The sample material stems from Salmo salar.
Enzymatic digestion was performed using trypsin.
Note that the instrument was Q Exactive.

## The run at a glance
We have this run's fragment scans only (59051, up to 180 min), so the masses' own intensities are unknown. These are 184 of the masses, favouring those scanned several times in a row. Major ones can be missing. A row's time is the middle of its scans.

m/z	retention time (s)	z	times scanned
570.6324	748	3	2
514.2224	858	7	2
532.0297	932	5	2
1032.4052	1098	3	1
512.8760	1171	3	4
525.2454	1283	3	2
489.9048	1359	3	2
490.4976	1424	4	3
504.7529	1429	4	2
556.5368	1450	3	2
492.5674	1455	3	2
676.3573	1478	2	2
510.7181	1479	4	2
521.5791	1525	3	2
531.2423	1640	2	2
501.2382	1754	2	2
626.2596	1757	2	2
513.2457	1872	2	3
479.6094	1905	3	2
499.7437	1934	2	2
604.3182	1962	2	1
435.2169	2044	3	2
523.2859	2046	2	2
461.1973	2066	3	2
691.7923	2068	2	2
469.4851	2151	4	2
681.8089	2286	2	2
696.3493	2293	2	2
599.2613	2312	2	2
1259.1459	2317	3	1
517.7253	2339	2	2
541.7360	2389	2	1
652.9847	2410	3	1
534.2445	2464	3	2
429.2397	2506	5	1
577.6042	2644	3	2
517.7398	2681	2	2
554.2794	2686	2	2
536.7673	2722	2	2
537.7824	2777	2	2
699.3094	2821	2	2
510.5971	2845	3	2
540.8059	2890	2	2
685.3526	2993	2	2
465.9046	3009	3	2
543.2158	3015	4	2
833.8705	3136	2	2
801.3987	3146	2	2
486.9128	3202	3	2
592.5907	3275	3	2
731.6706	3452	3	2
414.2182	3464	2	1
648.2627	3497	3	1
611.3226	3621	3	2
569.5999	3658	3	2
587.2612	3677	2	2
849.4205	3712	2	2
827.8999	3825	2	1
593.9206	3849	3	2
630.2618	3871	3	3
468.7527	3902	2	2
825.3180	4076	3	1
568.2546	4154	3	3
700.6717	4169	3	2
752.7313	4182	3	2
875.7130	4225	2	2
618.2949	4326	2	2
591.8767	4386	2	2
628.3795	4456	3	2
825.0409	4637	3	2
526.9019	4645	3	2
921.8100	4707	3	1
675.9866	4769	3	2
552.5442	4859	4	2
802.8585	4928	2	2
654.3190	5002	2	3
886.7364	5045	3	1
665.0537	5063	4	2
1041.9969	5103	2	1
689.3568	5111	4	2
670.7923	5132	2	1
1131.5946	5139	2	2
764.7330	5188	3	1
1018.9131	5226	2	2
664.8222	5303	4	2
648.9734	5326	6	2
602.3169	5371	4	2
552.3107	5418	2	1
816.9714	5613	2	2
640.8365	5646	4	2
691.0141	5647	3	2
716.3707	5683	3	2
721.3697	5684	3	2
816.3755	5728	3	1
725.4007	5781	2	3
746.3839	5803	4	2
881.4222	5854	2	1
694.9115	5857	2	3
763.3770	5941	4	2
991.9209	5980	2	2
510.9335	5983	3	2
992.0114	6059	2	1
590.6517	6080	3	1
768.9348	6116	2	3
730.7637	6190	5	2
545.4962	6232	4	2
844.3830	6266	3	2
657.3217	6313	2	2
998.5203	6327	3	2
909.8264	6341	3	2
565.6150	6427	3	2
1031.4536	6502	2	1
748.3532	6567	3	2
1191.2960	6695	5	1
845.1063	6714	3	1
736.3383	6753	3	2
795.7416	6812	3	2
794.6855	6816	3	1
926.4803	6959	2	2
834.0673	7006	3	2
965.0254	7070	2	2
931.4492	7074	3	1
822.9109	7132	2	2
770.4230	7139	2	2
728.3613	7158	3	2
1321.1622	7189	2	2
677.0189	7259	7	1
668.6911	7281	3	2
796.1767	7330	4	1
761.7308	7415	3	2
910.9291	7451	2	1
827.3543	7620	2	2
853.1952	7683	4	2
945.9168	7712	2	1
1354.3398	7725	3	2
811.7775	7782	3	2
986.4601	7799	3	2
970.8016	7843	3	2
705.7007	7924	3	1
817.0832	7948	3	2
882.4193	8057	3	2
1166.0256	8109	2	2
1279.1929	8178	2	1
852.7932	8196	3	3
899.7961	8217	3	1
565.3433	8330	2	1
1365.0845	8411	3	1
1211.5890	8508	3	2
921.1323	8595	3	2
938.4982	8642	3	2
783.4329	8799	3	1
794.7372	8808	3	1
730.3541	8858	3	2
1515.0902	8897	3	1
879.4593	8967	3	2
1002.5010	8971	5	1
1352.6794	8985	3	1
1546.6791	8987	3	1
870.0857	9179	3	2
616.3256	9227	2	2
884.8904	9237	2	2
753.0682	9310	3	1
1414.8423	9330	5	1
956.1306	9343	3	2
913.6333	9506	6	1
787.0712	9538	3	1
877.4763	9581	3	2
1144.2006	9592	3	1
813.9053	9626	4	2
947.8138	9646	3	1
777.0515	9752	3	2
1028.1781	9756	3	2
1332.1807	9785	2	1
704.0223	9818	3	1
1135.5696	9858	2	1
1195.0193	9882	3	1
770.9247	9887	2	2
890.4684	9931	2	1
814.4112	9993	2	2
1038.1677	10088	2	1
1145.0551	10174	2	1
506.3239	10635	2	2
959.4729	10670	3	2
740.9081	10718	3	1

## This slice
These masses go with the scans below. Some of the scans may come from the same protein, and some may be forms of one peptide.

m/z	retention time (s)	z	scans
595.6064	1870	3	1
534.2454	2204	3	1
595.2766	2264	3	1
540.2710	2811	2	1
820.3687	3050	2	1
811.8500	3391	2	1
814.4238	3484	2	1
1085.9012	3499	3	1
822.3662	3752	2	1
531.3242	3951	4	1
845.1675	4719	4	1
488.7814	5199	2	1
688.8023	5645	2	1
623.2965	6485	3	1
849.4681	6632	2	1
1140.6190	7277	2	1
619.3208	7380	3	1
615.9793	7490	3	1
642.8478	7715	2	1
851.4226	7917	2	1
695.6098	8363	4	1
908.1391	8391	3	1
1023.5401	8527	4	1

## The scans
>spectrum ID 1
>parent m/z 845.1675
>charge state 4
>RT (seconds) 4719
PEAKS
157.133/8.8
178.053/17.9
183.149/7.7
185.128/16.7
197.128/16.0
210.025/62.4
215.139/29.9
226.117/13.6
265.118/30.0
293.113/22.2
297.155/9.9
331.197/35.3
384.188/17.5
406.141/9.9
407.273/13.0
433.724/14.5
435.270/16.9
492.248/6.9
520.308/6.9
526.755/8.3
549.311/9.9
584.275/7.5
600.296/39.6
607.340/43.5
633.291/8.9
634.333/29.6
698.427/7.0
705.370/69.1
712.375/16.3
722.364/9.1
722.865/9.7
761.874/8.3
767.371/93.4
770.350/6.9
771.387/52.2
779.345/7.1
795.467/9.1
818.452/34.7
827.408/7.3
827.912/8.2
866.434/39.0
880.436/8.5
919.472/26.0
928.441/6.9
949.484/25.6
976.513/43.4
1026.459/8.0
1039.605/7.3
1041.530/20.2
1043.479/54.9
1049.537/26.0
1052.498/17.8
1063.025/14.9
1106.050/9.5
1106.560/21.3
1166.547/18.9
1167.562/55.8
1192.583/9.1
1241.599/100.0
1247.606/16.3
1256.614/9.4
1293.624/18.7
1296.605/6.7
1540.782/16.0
Best candidate: AILHNYSEDPITVRVELMENGEVC[Carbamidomethyl]SSASKK at M+1 [favoured] or AILHNYSEDPITVRVELMEN[Deamidated]GEVC[Carbamidomethyl]SSASKK [outside chance]
Matched peaks (first sequence): 767.371 -> y7; 1043.479 -> b9; 607.340 -> y6; 866.434 -> y8; 919.472 -> b16++; 1106.560 -> b19++ 13C; 1041.530 -> b18++; 1166.547 -> y11; 1052.498 -> y10; 384.188 -> y7++; 435.270 -> b4; 185.128 -> b2; 1247.606 -> b22-NH3++; 712.375 -> b6; 433.724 -> y8++; 407.273 -> a4; 549.311 -> b5; 1106.050 -> b19++; 157.133 -> a2; 526.755 -> y10++; 1026.459 -> b9-NH3; 770.350 -> y14++; 928.441 -> b8; 520.308 -> y5

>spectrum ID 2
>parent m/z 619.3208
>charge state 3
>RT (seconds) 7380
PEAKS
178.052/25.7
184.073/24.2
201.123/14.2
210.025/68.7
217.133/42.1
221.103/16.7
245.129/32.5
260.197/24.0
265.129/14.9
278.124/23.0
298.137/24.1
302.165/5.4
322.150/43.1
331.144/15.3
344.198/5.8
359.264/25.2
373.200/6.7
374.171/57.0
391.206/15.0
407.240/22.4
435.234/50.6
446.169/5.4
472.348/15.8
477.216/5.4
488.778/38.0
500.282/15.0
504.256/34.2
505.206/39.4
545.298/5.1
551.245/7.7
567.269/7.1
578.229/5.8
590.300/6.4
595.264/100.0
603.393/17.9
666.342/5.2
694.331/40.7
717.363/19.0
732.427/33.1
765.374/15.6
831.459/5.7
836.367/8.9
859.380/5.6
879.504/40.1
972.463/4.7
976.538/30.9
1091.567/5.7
Best candidate: [Delta:H(2)C(2)]-THGIC[Carbamidomethyl]VADPFEMIVLK [probable]
Matched peaks: 595.264 -> b5; 374.171 -> int(PFE); 435.234 -> b4; 322.150 -> b3; 217.133 -> int(PF-CO); 694.331 -> b6; 879.504 -> y7; 488.778 -> y8++; 732.427 -> y6; 245.129 -> int(PF); 976.538 -> y8; 359.264 -> y3; 298.137 -> b5++; 260.197 -> y2; 407.240 -> a4; 717.363 -> int(PFEMIV); 603.393 -> y5; 472.348 -> y4; 765.374 -> b7; 331.144 -> int(GIC[Carbamidomethyl]); 265.129 -> b2; 567.269 -> a5; 344.198 -> int(MIV); 1091.567 -> y9; 446.169 -> int(C[Carbamidomethyl]VAD); 666.342 -> a6

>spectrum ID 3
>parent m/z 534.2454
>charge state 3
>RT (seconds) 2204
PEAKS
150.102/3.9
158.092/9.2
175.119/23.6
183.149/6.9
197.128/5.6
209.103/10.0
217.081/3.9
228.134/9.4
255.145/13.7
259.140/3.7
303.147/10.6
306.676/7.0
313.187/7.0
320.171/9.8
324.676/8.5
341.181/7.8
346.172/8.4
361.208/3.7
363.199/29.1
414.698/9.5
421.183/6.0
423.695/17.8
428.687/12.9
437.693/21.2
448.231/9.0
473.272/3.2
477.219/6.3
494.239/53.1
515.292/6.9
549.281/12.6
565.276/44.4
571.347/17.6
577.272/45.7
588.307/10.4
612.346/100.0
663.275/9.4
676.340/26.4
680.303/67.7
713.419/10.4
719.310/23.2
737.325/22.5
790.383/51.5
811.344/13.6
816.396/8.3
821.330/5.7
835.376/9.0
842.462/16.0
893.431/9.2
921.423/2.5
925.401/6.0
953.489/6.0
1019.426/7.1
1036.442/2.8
Best candidate: YRQEVNMDAMSTR [secure]
Matched peaks: 680.303 -> y6; 494.239 -> y4; 790.383 -> b6; 577.272 -> b4; 565.276 -> y5; 363.199 -> y3; 676.340 -> b5; 175.119 -> y1; 811.344 -> y7; 549.281 -> a4; 303.147 -> b2-NH3; 320.171 -> b2; 158.092 -> y1-NH3; 893.431 -> a7; 448.231 -> b3; 346.172 -> y3-NH3; 1019.426 -> b8-NH3; 259.140 -> y2-NH3; 1036.442 -> b8; 921.423 -> b7

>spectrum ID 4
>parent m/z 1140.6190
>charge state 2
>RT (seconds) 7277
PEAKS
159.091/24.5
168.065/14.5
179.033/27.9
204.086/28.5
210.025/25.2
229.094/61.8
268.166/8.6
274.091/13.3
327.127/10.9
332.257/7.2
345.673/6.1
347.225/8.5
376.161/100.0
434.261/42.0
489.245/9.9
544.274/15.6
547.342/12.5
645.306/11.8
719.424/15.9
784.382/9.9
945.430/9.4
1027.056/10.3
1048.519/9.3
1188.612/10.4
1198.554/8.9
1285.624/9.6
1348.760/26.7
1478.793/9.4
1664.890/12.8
Best candidate: NNFLKDSITTWQITAISLSK [probable]
Matched peaks: 376.161 -> b3; 229.094 -> b2; 434.261 -> y4; 1348.760 -> y12; 159.091 -> immonium W; 719.424 -> y7; 547.342 -> y5; 489.245 -> b4; 347.225 -> y3

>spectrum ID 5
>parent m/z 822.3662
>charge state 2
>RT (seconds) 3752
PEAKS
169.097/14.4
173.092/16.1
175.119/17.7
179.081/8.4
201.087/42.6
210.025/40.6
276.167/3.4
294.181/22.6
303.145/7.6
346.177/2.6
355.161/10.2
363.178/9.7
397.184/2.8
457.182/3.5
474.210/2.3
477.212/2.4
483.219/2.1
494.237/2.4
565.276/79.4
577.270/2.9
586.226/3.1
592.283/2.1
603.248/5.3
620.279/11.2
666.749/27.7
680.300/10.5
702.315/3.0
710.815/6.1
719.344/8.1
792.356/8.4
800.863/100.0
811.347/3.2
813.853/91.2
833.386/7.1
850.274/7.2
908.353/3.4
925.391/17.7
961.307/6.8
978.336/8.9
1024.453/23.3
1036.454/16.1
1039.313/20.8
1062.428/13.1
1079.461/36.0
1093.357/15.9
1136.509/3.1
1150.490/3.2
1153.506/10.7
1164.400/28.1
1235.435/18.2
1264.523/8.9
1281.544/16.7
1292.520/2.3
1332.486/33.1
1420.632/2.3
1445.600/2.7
Against scan 3, the neutral mass is about 43.00 Da heavier. Recurring here: scan 3's y1, y4, y5, y6 and y7. Moved by the same mass: scan 3's b2 to 363.178, b4 to 620.279, b5 to 719.344, b6 to 833.386, b8 to 1079.461.
Best candidate: [Carbamyl]-YRQEVNMDAMSTR [probable]
Matched peaks: 813.853 -> prec-NH3++; 565.276 -> y5; 1079.461 -> b8; 1024.453 -> y9; 925.391 -> y8; 175.119 -> y1; 1281.544 -> b10; 1062.428 -> b8-NH3; 620.279 -> b4; 1153.506 -> y10; 680.300 -> y6; 363.178 -> b2; 1264.523 -> b10-NH3; 179.081 -> a1; 719.344 -> b5; 833.386 -> b6; 710.815 -> y12-NH3++; 603.248 -> b4-NH3; 276.167 -> y2; 908.353 -> y8-NH3; 811.347 -> y7; 1150.490 -> b9; 702.315 -> b5-NH3; 346.177 -> y3-NH3; 477.212 -> y4-NH3; 494.237 -> y4; 474.210 -> b3-NH3; 1420.632 -> y12-NH3; 592.283 -> a4

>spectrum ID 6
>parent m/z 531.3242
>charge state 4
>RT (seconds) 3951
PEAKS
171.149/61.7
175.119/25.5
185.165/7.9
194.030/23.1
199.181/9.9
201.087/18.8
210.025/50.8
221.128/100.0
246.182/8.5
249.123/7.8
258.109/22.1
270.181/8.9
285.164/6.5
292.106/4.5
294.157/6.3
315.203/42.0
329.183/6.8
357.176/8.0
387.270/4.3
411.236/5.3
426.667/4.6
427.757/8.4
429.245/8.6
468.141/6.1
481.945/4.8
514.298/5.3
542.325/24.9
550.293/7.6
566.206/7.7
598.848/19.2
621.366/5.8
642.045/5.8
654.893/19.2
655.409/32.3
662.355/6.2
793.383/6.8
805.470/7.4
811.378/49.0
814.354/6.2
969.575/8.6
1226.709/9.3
Best candidate: VVAEGVLVKKETNVLLNPAK at M+1 [probable]
Matched peaks: 171.149 -> a2; 315.203 -> y3; 655.409 -> y6; 542.325 -> y5; 258.109 -> int(AEG); 1226.709 -> y11; 270.181 -> b3; 429.245 -> y4; 969.575 -> y9; 357.176 -> int(VAEG); 411.236 -> y4-H2O

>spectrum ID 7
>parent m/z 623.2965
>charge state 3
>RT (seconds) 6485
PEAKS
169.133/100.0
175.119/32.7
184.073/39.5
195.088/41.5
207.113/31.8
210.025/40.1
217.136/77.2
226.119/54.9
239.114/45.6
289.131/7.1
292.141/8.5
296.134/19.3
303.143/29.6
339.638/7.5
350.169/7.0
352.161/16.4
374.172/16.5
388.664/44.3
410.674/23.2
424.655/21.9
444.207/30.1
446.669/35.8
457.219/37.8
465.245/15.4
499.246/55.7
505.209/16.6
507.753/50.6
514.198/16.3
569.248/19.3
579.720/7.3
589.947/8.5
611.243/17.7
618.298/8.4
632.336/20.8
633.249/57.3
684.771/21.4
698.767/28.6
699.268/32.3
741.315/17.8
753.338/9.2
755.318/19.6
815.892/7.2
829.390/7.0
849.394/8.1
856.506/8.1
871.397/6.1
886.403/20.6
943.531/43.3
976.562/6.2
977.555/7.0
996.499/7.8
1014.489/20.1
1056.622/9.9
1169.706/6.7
Best candidate: THGIC[Carbamidomethyl]VADPFEMIVLK with a calcium ion in place of two protons (+37.947 Da); the site is not settled [uncertain]
Matched peaks: 633.249 -> b11++; 499.246 -> y8-NH3++; 507.753 -> y8++; 239.114 -> b2; 699.268 -> b12++ 13C; 698.767 -> b12++; 1014.489 -> y8; 755.318 -> b13++; 569.248 -> b5; 296.134 -> b3; 996.499 -> y8-H2O

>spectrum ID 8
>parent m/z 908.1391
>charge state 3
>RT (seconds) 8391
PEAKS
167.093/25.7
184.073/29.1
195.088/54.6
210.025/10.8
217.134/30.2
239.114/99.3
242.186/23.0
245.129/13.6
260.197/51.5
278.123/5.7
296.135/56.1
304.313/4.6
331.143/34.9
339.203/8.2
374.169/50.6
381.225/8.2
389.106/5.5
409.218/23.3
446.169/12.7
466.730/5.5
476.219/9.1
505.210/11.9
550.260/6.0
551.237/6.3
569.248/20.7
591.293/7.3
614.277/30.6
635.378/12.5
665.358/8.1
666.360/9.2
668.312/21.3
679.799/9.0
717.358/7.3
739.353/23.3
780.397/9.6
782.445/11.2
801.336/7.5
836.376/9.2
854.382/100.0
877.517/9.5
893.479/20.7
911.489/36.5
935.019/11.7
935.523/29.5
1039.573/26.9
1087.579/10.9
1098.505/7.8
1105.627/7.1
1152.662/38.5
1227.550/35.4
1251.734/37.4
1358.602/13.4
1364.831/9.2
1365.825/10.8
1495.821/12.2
Best candidate: THGIC[Carbamidomethyl]VADPFEMIVLKEFFIDLK [secure]
Matched peaks: 854.382 -> b8; 239.114 -> b2; 296.135 -> b3; 195.088 -> int(HG); 260.197 -> y2; 374.169 -> int(PFE); 1152.662 -> y9; 1251.734 -> y10; 911.489 -> y7; 1227.550 -> b11; 331.143 -> int(GIC[Carbamidomethyl]); 614.277 -> b11++; 217.134 -> int(PF-CO); 1039.573 -> y8; 167.093 -> int(HG-CO); 409.218 -> b4; 739.353 -> b7; 242.186 -> y2-H2O; 668.312 -> b6; 893.479 -> y7-H2O; 569.248 -> b5; 245.129 -> int(PF); 1358.602 -> b12; 446.169 -> int(C[Carbamidomethyl]VAD); 635.378 -> y5; 505.210 -> int(PFEM); 935.019 -> y15++; 782.445 -> y6; 1365.825 -> y11 13C; 836.376 -> b8-H2O; 1364.831 -> y11; 476.219 -> b9++; 679.799 -> b12++; 381.225 -> a4; 1098.505 -> b10; 551.237 -> b5-H2O; 278.123 -> b3-H2O

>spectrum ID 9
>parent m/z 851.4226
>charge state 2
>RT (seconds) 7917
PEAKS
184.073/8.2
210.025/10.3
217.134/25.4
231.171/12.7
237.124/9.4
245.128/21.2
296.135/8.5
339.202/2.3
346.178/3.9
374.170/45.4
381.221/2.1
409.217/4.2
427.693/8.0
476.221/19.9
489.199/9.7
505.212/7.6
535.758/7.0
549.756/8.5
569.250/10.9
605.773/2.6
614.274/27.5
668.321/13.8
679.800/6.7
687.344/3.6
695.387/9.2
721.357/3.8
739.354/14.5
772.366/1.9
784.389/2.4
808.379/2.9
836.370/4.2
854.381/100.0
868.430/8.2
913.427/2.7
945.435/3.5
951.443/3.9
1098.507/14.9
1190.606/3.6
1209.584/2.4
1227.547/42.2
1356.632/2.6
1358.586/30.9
Against scan 8, this peptide measures about 1020.56 Da lighter. Recurring here: that scan's b7, b8, b9++, b10, b11, b11++, b12 and b12++. Moved by the same mass: scan 8's y10 to 231.171 (y2 here).
Best candidate: THGIC[Carbamidomethyl]VADPFEMIVL [secure]
Matched peaks: 854.381 -> b8; 374.170 -> int(PFE); 1227.547 -> b11; 1358.586 -> b12; 614.274 -> b11++; 217.134 -> int(PF-CO); 245.128 -> int(PF); 476.221 -> b9++; 1098.507 -> b10; 739.354 -> b7; 668.321 -> b6; 231.171 -> y2; 569.250 -> b5; 489.199 -> int(DPFE); 549.756 -> b10++; 296.135 -> b3; 427.693 -> b8++; 505.212 -> int(PFEM); 679.800 -> b12++; 409.217 -> b4; 836.370 -> b8-H2O; 951.443 -> b9; 381.221 -> a4

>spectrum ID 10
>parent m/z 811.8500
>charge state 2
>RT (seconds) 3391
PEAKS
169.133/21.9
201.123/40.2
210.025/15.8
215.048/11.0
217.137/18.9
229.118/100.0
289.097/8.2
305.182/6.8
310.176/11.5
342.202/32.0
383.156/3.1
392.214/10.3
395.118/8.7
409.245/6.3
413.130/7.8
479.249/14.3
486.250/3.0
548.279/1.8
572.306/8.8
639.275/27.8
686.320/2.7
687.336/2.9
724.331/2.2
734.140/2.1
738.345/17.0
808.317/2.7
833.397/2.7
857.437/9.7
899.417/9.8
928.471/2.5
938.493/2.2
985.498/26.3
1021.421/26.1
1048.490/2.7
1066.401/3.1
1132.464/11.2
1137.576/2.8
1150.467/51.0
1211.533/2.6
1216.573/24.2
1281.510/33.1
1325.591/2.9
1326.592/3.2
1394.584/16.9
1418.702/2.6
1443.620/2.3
Best candidate: VELMEN[Ammonia-loss]GEVC[Carbamidomethyl]SSASK [favoured]
Matched peaks: 229.118 -> b2; 1150.467 -> y11; 201.123 -> a2; 1281.510 -> y12; 342.202 -> b3; 639.275 -> y6; 1021.421 -> y10; 738.345 -> y7; 1394.584 -> y13; 479.249 -> y5; 1132.464 -> y11-H2O; 392.214 -> y4; 413.130 -> int(EN[Ammonia-loss]GE); 305.182 -> y3; 383.156 -> int(N[Ammonia-loss]GEV)

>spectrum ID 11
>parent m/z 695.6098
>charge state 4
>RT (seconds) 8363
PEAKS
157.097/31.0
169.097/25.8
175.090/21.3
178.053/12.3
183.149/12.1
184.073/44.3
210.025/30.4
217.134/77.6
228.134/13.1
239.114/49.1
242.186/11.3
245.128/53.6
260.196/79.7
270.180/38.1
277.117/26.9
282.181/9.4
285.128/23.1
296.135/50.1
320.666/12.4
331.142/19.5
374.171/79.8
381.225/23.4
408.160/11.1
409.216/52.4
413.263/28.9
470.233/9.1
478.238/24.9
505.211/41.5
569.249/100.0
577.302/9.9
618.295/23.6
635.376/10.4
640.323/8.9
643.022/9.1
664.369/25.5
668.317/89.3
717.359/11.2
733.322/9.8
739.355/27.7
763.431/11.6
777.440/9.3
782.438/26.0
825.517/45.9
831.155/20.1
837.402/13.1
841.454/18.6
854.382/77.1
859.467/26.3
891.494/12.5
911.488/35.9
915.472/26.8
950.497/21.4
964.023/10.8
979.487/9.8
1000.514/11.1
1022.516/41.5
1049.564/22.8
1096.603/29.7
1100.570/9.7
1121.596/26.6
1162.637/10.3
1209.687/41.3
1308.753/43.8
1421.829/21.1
Compared with scan 8, the neutral mass is about 57.01 Da heavier. Shared peaks include scan 8's b5, b6, b7, b8, y2, y5, y6 and y7. Moved by the same mass: scan 8's y8 to 1096.603, y9 to 1209.687, y10 to 1308.753, y11 to 1421.829.
Best candidate: THGIC[Carbamidomethyl]VADPFEMIVLK[Carbamidomethyl]EFFIDLK [probable]
Matched peaks: 569.249 -> b5; 668.317 -> b6; 374.171 -> int(PFE); 260.196 -> y2; 217.134 -> int(PF-CO); 854.382 -> b8; 245.128 -> int(PF); 409.216 -> b4; 296.135 -> b3; 239.114 -> b2; 1308.753 -> y10; 505.211 -> int(PFEM); 1209.687 -> y9; 911.488 -> y7; 1096.603 -> y8; 739.355 -> b7; 277.117 -> int(FE); 782.438 -> y6; 618.295 -> int(PFEMI); 381.225 -> a4; 285.128 -> b5++; 1421.829 -> y11; 331.142 -> int(GIC[Carbamidomethyl]); 242.186 -> y2-H2O; 717.359 -> int(PFEMIV); 408.160 -> int(FEM); 635.376 -> y5; 640.323 -> a6

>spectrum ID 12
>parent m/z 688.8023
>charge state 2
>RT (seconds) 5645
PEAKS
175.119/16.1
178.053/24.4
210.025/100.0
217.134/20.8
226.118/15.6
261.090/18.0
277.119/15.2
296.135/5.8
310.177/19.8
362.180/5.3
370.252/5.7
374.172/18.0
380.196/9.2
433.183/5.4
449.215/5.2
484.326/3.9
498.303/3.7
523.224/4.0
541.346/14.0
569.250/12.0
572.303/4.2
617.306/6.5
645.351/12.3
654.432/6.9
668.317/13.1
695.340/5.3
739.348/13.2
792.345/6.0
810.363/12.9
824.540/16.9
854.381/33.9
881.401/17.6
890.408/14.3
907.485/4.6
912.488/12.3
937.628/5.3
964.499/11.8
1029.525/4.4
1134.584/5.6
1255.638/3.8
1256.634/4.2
Against scan 9, this peptide measures about 325.24 Da lighter. The peaks in common include that scan's b3, b5, b6, b7 and b8.
Best candidate: THGIC[Carbamidomethyl]VADPFEM [probable]
Matched peaks: 854.381 -> b8; 261.090 -> y2-H2O; 739.348 -> b7; 668.317 -> b6; 569.250 -> b5; 296.135 -> b3; 523.224 -> y4

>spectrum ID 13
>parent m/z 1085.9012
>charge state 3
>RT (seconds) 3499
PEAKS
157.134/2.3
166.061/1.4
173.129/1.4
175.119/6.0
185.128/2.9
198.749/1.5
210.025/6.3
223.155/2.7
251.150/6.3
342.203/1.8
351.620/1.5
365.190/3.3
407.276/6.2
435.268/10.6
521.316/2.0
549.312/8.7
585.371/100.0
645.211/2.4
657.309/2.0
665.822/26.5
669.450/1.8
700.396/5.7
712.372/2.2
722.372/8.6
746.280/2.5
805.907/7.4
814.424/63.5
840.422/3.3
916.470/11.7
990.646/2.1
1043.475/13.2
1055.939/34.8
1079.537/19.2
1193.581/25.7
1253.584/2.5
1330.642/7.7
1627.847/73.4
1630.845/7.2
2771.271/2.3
Best candidate: LPYSAVRN[Deamidated]EQLEVKAILHNYSEDPITVR [favoured] or LPYSAVRNEQ[Deamidated]LEVKAILHNYSEDPITVR [outside chance] or LPYSAVRNEQLEVKAILHNYSEDPITVR at M+1 [outside chance]
Matched peaks (first sequence): 585.371 -> y5; 1627.847 -> y14; 814.424 -> y14++; 665.822 -> y11++; 1193.581 -> y10; 1079.537 -> y9; 916.470 -> y8; 435.268 -> int(AILH); 722.372 -> y12++; 1330.642 -> y11; 805.907 -> y14-NH3++; 251.150 -> int(LH); 175.119 -> y1; 700.396 -> y6; 365.190 -> int(LHN); 185.128 -> int(AI); 223.155 -> int(LH-CO); 157.134 -> int(AI-CO); 657.309 -> y11-NH3++; 342.203 -> int(LEV)

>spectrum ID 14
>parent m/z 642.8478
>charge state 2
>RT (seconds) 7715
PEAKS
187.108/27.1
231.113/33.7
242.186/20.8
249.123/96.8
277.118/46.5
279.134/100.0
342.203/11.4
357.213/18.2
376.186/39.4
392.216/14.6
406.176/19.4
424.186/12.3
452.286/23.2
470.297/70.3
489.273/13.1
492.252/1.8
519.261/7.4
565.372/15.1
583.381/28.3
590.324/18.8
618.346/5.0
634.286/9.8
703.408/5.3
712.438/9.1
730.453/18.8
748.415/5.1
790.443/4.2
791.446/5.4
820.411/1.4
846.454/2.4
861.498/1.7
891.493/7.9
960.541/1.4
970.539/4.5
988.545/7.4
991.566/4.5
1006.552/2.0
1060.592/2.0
Best candidate: EFFIDLKLPY [secure]
Matched peaks: 279.134 -> y2; 249.123 -> a2; 470.297 -> int(IDLK); 277.118 -> b2; 376.186 -> int(FID); 242.186 -> int(LK); 406.176 -> b3-H2O; 357.213 -> int(DLK); 392.216 -> y3; 424.186 -> b3; 342.203 -> int(IDL); 634.286 -> b5-H2O; 988.545 -> b8-H2O; 519.261 -> b4-H2O; 748.415 -> y6; 991.566 -> y8-NH3; 1006.552 -> b8; 861.498 -> y7

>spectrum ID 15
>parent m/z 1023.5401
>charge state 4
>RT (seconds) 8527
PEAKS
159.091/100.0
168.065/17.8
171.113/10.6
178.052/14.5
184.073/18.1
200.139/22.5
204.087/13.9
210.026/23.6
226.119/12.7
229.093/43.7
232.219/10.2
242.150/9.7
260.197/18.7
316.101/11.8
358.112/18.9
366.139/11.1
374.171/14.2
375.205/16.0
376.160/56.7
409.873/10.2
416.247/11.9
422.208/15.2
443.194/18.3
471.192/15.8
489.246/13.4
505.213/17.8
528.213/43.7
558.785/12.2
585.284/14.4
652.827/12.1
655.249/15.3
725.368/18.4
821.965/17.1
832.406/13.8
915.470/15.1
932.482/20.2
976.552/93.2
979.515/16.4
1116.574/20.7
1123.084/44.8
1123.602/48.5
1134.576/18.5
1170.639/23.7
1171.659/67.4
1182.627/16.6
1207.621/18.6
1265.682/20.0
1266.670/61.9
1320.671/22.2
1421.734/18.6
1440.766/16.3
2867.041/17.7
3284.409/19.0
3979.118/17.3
Compared with scan 4, this peptide measures about 1810.91 Da heavier. The peaks in common include that scan's b2, b3 and b4.
Best candidate: NNFLKDSITTWQITAISLSKTHGIC[Carbamidomethyl]VADPFEMIVLK [probable]
Matched peaks: 159.091 -> immonium W; 976.552 -> y8; 376.160 -> b3; 1123.084 -> y20++; 229.093 -> b2; 1170.639 -> y21-H2O++; 1320.671 -> b11; 1116.574 -> b10-H2O; 932.482 -> b8; 1265.682 -> y23++; 260.197 -> y2; 1421.734 -> y12; 1134.576 -> b10; 505.213 -> int(PFEM); 979.515 -> y17++; 375.205 -> int(NFL); 915.470 -> y16++; 374.171 -> int(PFE); 489.246 -> b4; 558.785 -> b10-H2O++; 416.247 -> int(SLSK); 171.113 -> int(GI); 242.150 -> int(QI)

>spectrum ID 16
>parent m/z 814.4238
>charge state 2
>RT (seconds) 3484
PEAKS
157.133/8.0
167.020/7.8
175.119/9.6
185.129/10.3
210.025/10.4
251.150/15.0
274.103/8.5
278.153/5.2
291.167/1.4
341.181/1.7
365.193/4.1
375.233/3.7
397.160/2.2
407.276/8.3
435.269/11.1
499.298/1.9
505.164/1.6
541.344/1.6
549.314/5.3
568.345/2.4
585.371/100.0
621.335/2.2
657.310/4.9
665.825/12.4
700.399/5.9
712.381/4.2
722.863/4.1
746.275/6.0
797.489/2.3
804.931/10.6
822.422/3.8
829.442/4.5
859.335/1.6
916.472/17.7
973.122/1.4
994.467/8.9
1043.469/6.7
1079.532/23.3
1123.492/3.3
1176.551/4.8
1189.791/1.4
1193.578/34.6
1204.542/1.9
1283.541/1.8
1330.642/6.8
Best candidate: AILHNYSEDPITVR [secure]
Matched peaks: 585.371 -> y5; 1193.578 -> y10; 1079.532 -> y9; 916.472 -> y8; 251.150 -> int(LH); 665.825 -> y11++; 435.269 -> b4; 185.129 -> b2; 175.119 -> y1; 407.276 -> a4; 157.133 -> a2; 1330.642 -> y11; 1043.469 -> b9; 700.399 -> y6; 549.314 -> b5; 657.310 -> y11-NH3++; 1176.551 -> y10-NH3; 829.442 -> y7; 712.381 -> b6; 365.193 -> int(LHN); 375.233 -> y3; 568.345 -> y5-NH3

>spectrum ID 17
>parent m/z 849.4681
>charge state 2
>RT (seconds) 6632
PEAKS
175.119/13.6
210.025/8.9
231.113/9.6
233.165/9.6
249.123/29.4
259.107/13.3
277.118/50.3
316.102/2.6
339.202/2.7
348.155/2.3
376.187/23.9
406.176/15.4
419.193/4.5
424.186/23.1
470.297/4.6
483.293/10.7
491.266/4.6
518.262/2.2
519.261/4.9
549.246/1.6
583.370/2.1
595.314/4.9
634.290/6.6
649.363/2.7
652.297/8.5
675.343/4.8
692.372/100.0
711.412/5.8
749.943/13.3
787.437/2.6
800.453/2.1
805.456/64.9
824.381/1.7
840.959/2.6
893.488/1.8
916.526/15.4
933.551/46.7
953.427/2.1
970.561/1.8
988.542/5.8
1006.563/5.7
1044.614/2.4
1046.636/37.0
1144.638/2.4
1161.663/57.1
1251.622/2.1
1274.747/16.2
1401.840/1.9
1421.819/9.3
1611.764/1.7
Compared with scan 14, this peptide measures about 413.24 Da heavier. Recurring here: scan 14's b2, b3 and b8. Shifted by that mass: that scan's y2 to 692.372 (y6 here), y3 to 805.456 (y7 here), y6 to 1161.663 (y10 here), y7 to 1274.747 (y11 here).
Best candidate: EFFIDLKLPYSAVR [secure]
Matched peaks: 692.372 -> y6; 805.456 -> y7; 1161.663 -> y10; 277.118 -> b2; 933.551 -> y8; 1046.636 -> y9; 249.123 -> a2; 376.187 -> int(FID); 424.186 -> b3; 1274.747 -> y11; 916.526 -> y8-NH3; 406.176 -> b3-H2O; 175.119 -> y1; 259.107 -> b2-H2O; 1421.819 -> y12; 652.297 -> b5; 634.290 -> b5-H2O; 711.412 -> y12++; 988.542 -> b8-H2O; 1006.563 -> b8; 595.314 -> y5; 519.261 -> b4-H2O; 675.343 -> y6-NH3; 470.297 -> int(IDLK); 419.193 -> int(PYSA); 840.959 -> prec-NH3++; 1144.638 -> y10-NH3; 348.155 -> int(PYS); 518.262 -> int(PYSAV)

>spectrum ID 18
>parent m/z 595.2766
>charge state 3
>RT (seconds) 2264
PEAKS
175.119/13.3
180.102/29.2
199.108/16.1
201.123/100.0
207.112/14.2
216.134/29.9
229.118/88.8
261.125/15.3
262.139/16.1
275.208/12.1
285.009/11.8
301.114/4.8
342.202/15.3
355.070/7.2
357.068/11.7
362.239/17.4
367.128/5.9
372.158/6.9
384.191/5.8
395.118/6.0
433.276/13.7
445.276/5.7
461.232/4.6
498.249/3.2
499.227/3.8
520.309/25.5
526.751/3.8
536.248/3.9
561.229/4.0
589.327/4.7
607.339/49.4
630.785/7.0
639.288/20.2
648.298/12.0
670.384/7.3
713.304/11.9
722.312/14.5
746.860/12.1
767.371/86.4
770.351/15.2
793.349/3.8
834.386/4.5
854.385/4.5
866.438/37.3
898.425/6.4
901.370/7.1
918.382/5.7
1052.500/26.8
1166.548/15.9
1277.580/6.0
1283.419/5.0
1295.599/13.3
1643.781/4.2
Best candidate: VELM[Oxidation]ENGEVC[Carbamidomethyl]SSASKK [secure]
Matched peaks: 201.123 -> a2; 229.118 -> b2; 767.371 -> y7; 607.339 -> y6; 866.438 -> y8; 216.134 -> int(SK); 1052.500 -> y10; 520.309 -> y5; 639.288 -> y12-H2O++; 362.239 -> y3; 1166.548 -> y11; 342.202 -> b3; 261.125 -> int(LM[Oxidation]); 433.276 -> y4; 1295.599 -> y12; 275.208 -> y2; 648.298 -> y12++; 713.304 -> y13-NH3++; 901.370 -> b8-NH3; 1277.580 -> y12-H2O; 384.191 -> y7++; 918.382 -> b8; 301.114 -> int(ENG); 589.327 -> y6-H2O; 854.385 -> b8-CH4SO; 526.751 -> y10++; 498.249 -> y9++

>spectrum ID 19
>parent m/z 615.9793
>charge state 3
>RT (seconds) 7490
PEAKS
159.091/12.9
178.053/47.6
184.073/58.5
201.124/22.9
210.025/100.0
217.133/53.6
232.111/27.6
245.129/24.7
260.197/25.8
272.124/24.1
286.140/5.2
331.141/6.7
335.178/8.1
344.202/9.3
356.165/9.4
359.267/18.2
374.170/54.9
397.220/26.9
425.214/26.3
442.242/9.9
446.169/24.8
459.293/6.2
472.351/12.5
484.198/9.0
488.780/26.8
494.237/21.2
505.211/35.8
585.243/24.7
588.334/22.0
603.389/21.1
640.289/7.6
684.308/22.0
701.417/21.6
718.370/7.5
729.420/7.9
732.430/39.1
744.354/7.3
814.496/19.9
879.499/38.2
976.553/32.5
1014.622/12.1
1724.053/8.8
Compared with scan 2, the neutral mass is about 10.02 Da lighter. The peaks in common include scan 2's y2, y3, y4, y5, y6, y7, y8 and y8++. Shifted by that mass: scan 2's b4 to 425.214, b5 to 585.243, b6 to 684.308.
Best candidate: TH[Oxidation]GIC[Carbamidomethyl]VADPFEMIVLK [favoured]
Matched peaks: 374.170 -> int(PFE); 732.430 -> y6; 879.499 -> y7; 505.211 -> int(PFEM); 976.553 -> y8; 397.220 -> a4; 488.780 -> y8++; 425.214 -> b4; 260.197 -> y2; 446.169 -> int(C[Carbamidomethyl]VAD); 585.243 -> b5; 684.308 -> b6; 603.389 -> y5; 359.267 -> y3; 472.351 -> y4; 344.202 -> int(MIV); 484.198 -> int(H[Oxidation]GIC[Carbamidomethyl]); 331.141 -> int(GIC[Carbamidomethyl]); 286.140 -> int(VAD)

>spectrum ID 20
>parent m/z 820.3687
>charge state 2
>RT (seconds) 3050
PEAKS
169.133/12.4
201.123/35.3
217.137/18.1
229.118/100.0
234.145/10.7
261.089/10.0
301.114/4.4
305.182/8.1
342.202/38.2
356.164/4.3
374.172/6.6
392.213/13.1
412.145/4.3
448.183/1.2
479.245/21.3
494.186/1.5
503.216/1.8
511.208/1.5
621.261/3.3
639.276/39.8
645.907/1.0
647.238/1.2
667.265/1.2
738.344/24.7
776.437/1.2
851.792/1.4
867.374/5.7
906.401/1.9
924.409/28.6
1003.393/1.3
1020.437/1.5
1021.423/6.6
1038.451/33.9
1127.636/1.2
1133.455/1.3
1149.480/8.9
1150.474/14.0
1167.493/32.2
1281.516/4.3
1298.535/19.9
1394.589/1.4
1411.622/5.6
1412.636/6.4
Best candidate: VELMENGEVC[Carbamidomethyl]SSASK [secure]
Matched peaks: 229.118 -> b2; 639.276 -> y6; 342.202 -> b3; 201.123 -> a2; 1038.451 -> y10; 1167.493 -> y11; 924.409 -> y9; 738.344 -> y7; 479.245 -> y5; 1298.535 -> y12; 1150.474 -> y11-NH3; 392.213 -> y4; 234.145 -> y2; 261.089 -> int(ME); 1149.480 -> y11-H2O; 305.182 -> y3; 374.172 -> int(ELM); 1021.423 -> y10-NH3; 1412.636 -> y13 13C; 1411.622 -> y13; 301.114 -> int(ENG); 356.164 -> int(ELM-H2O); 1281.516 -> y12-NH3; 621.261 -> y6-H2O; 906.401 -> y9-H2O; 503.216 -> int(ELME); 1020.437 -> y10-H2O; 1394.589 -> y13-NH3

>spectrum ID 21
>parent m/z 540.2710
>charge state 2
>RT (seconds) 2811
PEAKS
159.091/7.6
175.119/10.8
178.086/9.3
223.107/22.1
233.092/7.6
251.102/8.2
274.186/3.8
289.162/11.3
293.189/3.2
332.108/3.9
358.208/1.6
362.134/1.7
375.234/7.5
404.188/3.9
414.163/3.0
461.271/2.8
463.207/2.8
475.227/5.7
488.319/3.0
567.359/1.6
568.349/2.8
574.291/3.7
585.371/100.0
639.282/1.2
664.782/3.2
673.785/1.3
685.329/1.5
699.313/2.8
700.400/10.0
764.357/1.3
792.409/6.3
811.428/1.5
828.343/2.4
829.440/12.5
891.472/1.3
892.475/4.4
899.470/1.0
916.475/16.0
Compared with scan 16, the neutral mass is about 548.31 Da lighter. Shared peaks include scan 16's y1, y3, y5, y6, y7 and y8.
Best candidate: YSEDPITVR [secure]
Matched peaks: 585.371 -> y5; 223.107 -> a2; 916.475 -> y8; 829.440 -> y7; 175.119 -> y1; 700.400 -> y6; 251.102 -> b2; 233.092 -> b2-H2O; 375.234 -> y3; 332.108 -> int(SED); 274.186 -> y2; 293.189 -> y5++; 488.319 -> y4; 568.349 -> y5-NH3; 362.134 -> b3-H2O; 358.208 -> y3-NH3; 567.359 -> y5-H2O; 811.428 -> y7-H2O

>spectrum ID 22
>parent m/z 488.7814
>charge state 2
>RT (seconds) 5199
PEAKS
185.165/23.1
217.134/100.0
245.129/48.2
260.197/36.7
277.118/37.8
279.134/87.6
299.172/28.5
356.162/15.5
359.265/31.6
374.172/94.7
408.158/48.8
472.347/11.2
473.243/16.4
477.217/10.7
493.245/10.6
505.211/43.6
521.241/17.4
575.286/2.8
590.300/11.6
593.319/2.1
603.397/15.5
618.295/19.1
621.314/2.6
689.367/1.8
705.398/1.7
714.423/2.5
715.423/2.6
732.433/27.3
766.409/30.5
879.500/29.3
Against scan 2, the neutral mass is about 879.39 Da lighter. Recurring here: scan 2's y2, y3, y4, y6 and y7.
Best candidate: PFEMIVLK [secure]
Matched peaks: 217.134 -> a2; 374.172 -> b3; 408.158 -> int(FEM); 245.129 -> b2; 505.211 -> b4; 277.118 -> int(FE); 260.197 -> y2; 359.265 -> y3; 879.500 -> y7; 732.433 -> y6; 618.295 -> b5; 521.241 -> int(FEMI); 473.243 -> int(EMIV); 356.162 -> b3-H2O; 590.300 -> a5; 472.347 -> y4; 477.217 -> a4; 714.423 -> y6-H2O

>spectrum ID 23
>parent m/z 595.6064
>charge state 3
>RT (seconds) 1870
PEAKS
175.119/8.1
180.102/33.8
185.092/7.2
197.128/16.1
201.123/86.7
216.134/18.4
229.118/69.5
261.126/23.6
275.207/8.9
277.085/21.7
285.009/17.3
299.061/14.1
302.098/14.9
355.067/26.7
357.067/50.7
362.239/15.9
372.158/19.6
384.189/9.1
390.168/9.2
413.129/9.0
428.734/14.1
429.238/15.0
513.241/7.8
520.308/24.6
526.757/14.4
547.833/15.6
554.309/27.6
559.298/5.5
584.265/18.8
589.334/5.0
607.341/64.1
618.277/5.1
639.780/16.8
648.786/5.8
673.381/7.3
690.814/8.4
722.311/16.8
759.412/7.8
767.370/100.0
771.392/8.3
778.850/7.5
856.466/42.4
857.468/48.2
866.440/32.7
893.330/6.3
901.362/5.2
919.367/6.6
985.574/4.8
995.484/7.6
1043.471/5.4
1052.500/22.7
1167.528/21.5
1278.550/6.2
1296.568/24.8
Against scan 18, this peptide measures about 0.99 Da heavier. Recurring here: scan 18's y3, y5, y6, y7, y7++, y8, y10 and y10++. Moved by the same mass, divided by the ion's charge: scan 18's b8 to 919.367, y11 to 1167.528, y12 to 1296.568, y12++ to 648.786.
Best candidate: VELM[Oxidation]EN[Deamidated]GEVC[Carbamidomethyl]SSASKK [secure]
Matched peaks: 767.370 -> y7; 201.123 -> a2; 229.118 -> b2; 607.341 -> y6; 866.440 -> y8; 1296.568 -> y12; 520.308 -> y5; 261.126 -> int(LM[Oxidation]); 1052.500 -> y10; 277.085 -> int(M[Oxidation]E); 1167.528 -> y11; 372.158 -> int(ELM[Oxidation]-H2O); 584.265 -> y11++; 216.134 -> int(SK); 722.311 -> y13++; 639.780 -> y12-H2O++; 362.239 -> y3; 302.098 -> int(EN[Deamidated]G); 526.757 -> y10++; 390.168 -> int(ELM[Oxidation]); 384.189 -> y7++; 275.207 -> y2; 995.484 -> y9; 778.850 -> y14++; 919.367 -> b8; 1278.550 -> y12-H2O; 648.786 -> y12++; 901.362 -> b8-H2O; 618.277 -> b5; 589.334 -> y6-H2O

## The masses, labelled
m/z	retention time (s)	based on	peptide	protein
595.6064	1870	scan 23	VELM[Oxidation]EN[Deamidated]GEVC[Carbamidomethyl]SSASKK	Complement C3 (A0A1S3QRL5)
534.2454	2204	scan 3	YRQEVNMDAMSTR	Complement C3 (A0A1S3QRL5)
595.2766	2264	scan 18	VELM[Oxidation]ENGEVC[Carbamidomethyl]SSASKK	Complement C3 (A0A1S3QRL5)
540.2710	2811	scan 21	YSEDPITVR	Complement C3 (A0A1S3QRL5)
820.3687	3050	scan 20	VELMENGEVC[Carbamidomethyl]SSASK	Complement C3 (A0A1S3QRL5)
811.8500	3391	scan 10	VELMEN[Ammonia-loss]GEVC[Carbamidomethyl]SSASK (uncertain)	Complement C3 (A0A1S3QRL5), if the peptide is right
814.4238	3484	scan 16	AILHNYSEDPITVR	Complement C3 (A0A1S3QRL5)
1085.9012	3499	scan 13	LPYSAVRN[Deamidated]EQLEVKAILHNYSEDPITVR (uncertain)	Complement C3 (A0A1S3QRL5)
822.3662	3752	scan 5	[Carbamyl]-YRQEVNMDAMSTR	Complement C3 (A0A1S3QRL5)
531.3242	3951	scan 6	VVAEGVLVKKETNVLLNPAK at M+1	Complement C3 (A0A1S3QRL5)
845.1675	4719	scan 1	AILHNYSEDPITVRVELMENGEVC[Carbamidomethyl]SSASKK at M+1 (uncertain)	Complement C3 (A0A1S3QRL5)
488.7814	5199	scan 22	PFEMIVLK	Complement C3 (A0A1S3QRL5)
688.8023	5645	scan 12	THGIC[Carbamidomethyl]VADPFEM	Complement C3 (A0A1S3QRL5)
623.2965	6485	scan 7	THGIC[Carbamidomethyl]VADPFEMIVLK + a calcium ion in place of two protons (+37.947 Da) (site open) (only a guess)	Complement C3 (A0A1S3QRL5), if the peptide is right
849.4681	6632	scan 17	EFFIDLKLPYSAVR	Complement C3 (A0A1S3QRL5)
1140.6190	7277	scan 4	NNFLKDSITTWQITAISLSK	Complement C3 (A0A1S3QRL5)
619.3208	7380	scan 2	[Delta:H(2)C(2)]-THGIC[Carbamidomethyl]VADPFEMIVLK	Complement C3 (A0A1S3QRL5)
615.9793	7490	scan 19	TH[Oxidation]GIC[Carbamidomethyl]VADPFEMIVLK (uncertain)	Complement C3 (A0A1S3QRL5), if the peptide is right
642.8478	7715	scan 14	EFFIDLKLPY	Complement C3 (A0A1S3QRL5)
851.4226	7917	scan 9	THGIC[Carbamidomethyl]VADPFEMIVL	Complement C3 (A0A1S3QRL5)
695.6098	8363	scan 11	THGIC[Carbamidomethyl]VADPFEMIVLK[Carbamidomethyl]EFFIDLK	Complement C3 (A0A1S3QRL5)
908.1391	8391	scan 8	THGIC[Carbamidomethyl]VADPFEMIVLKEFFIDLK	Complement C3 (A0A1S3QRL5)
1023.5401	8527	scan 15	NNFLKDSITTWQITAISLSKTHGIC[Carbamidomethyl]VADPFEMIVLK	Complement C3 (A0A1S3QRL5)

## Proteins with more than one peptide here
- Scans 1, 2, 3, 4, 5, 6, 8, 9, 11, 12, 13, 14, 15, 16, 17, 18, 20, 21, 22 and 23: 17 peptides of Complement C3 (LOC106595495, A0A1S3QRL5). These scans cover residues 797-883, 886-898 and 935-954 of its 1664 residues. Scans 7, 10 and 19 may belong here too.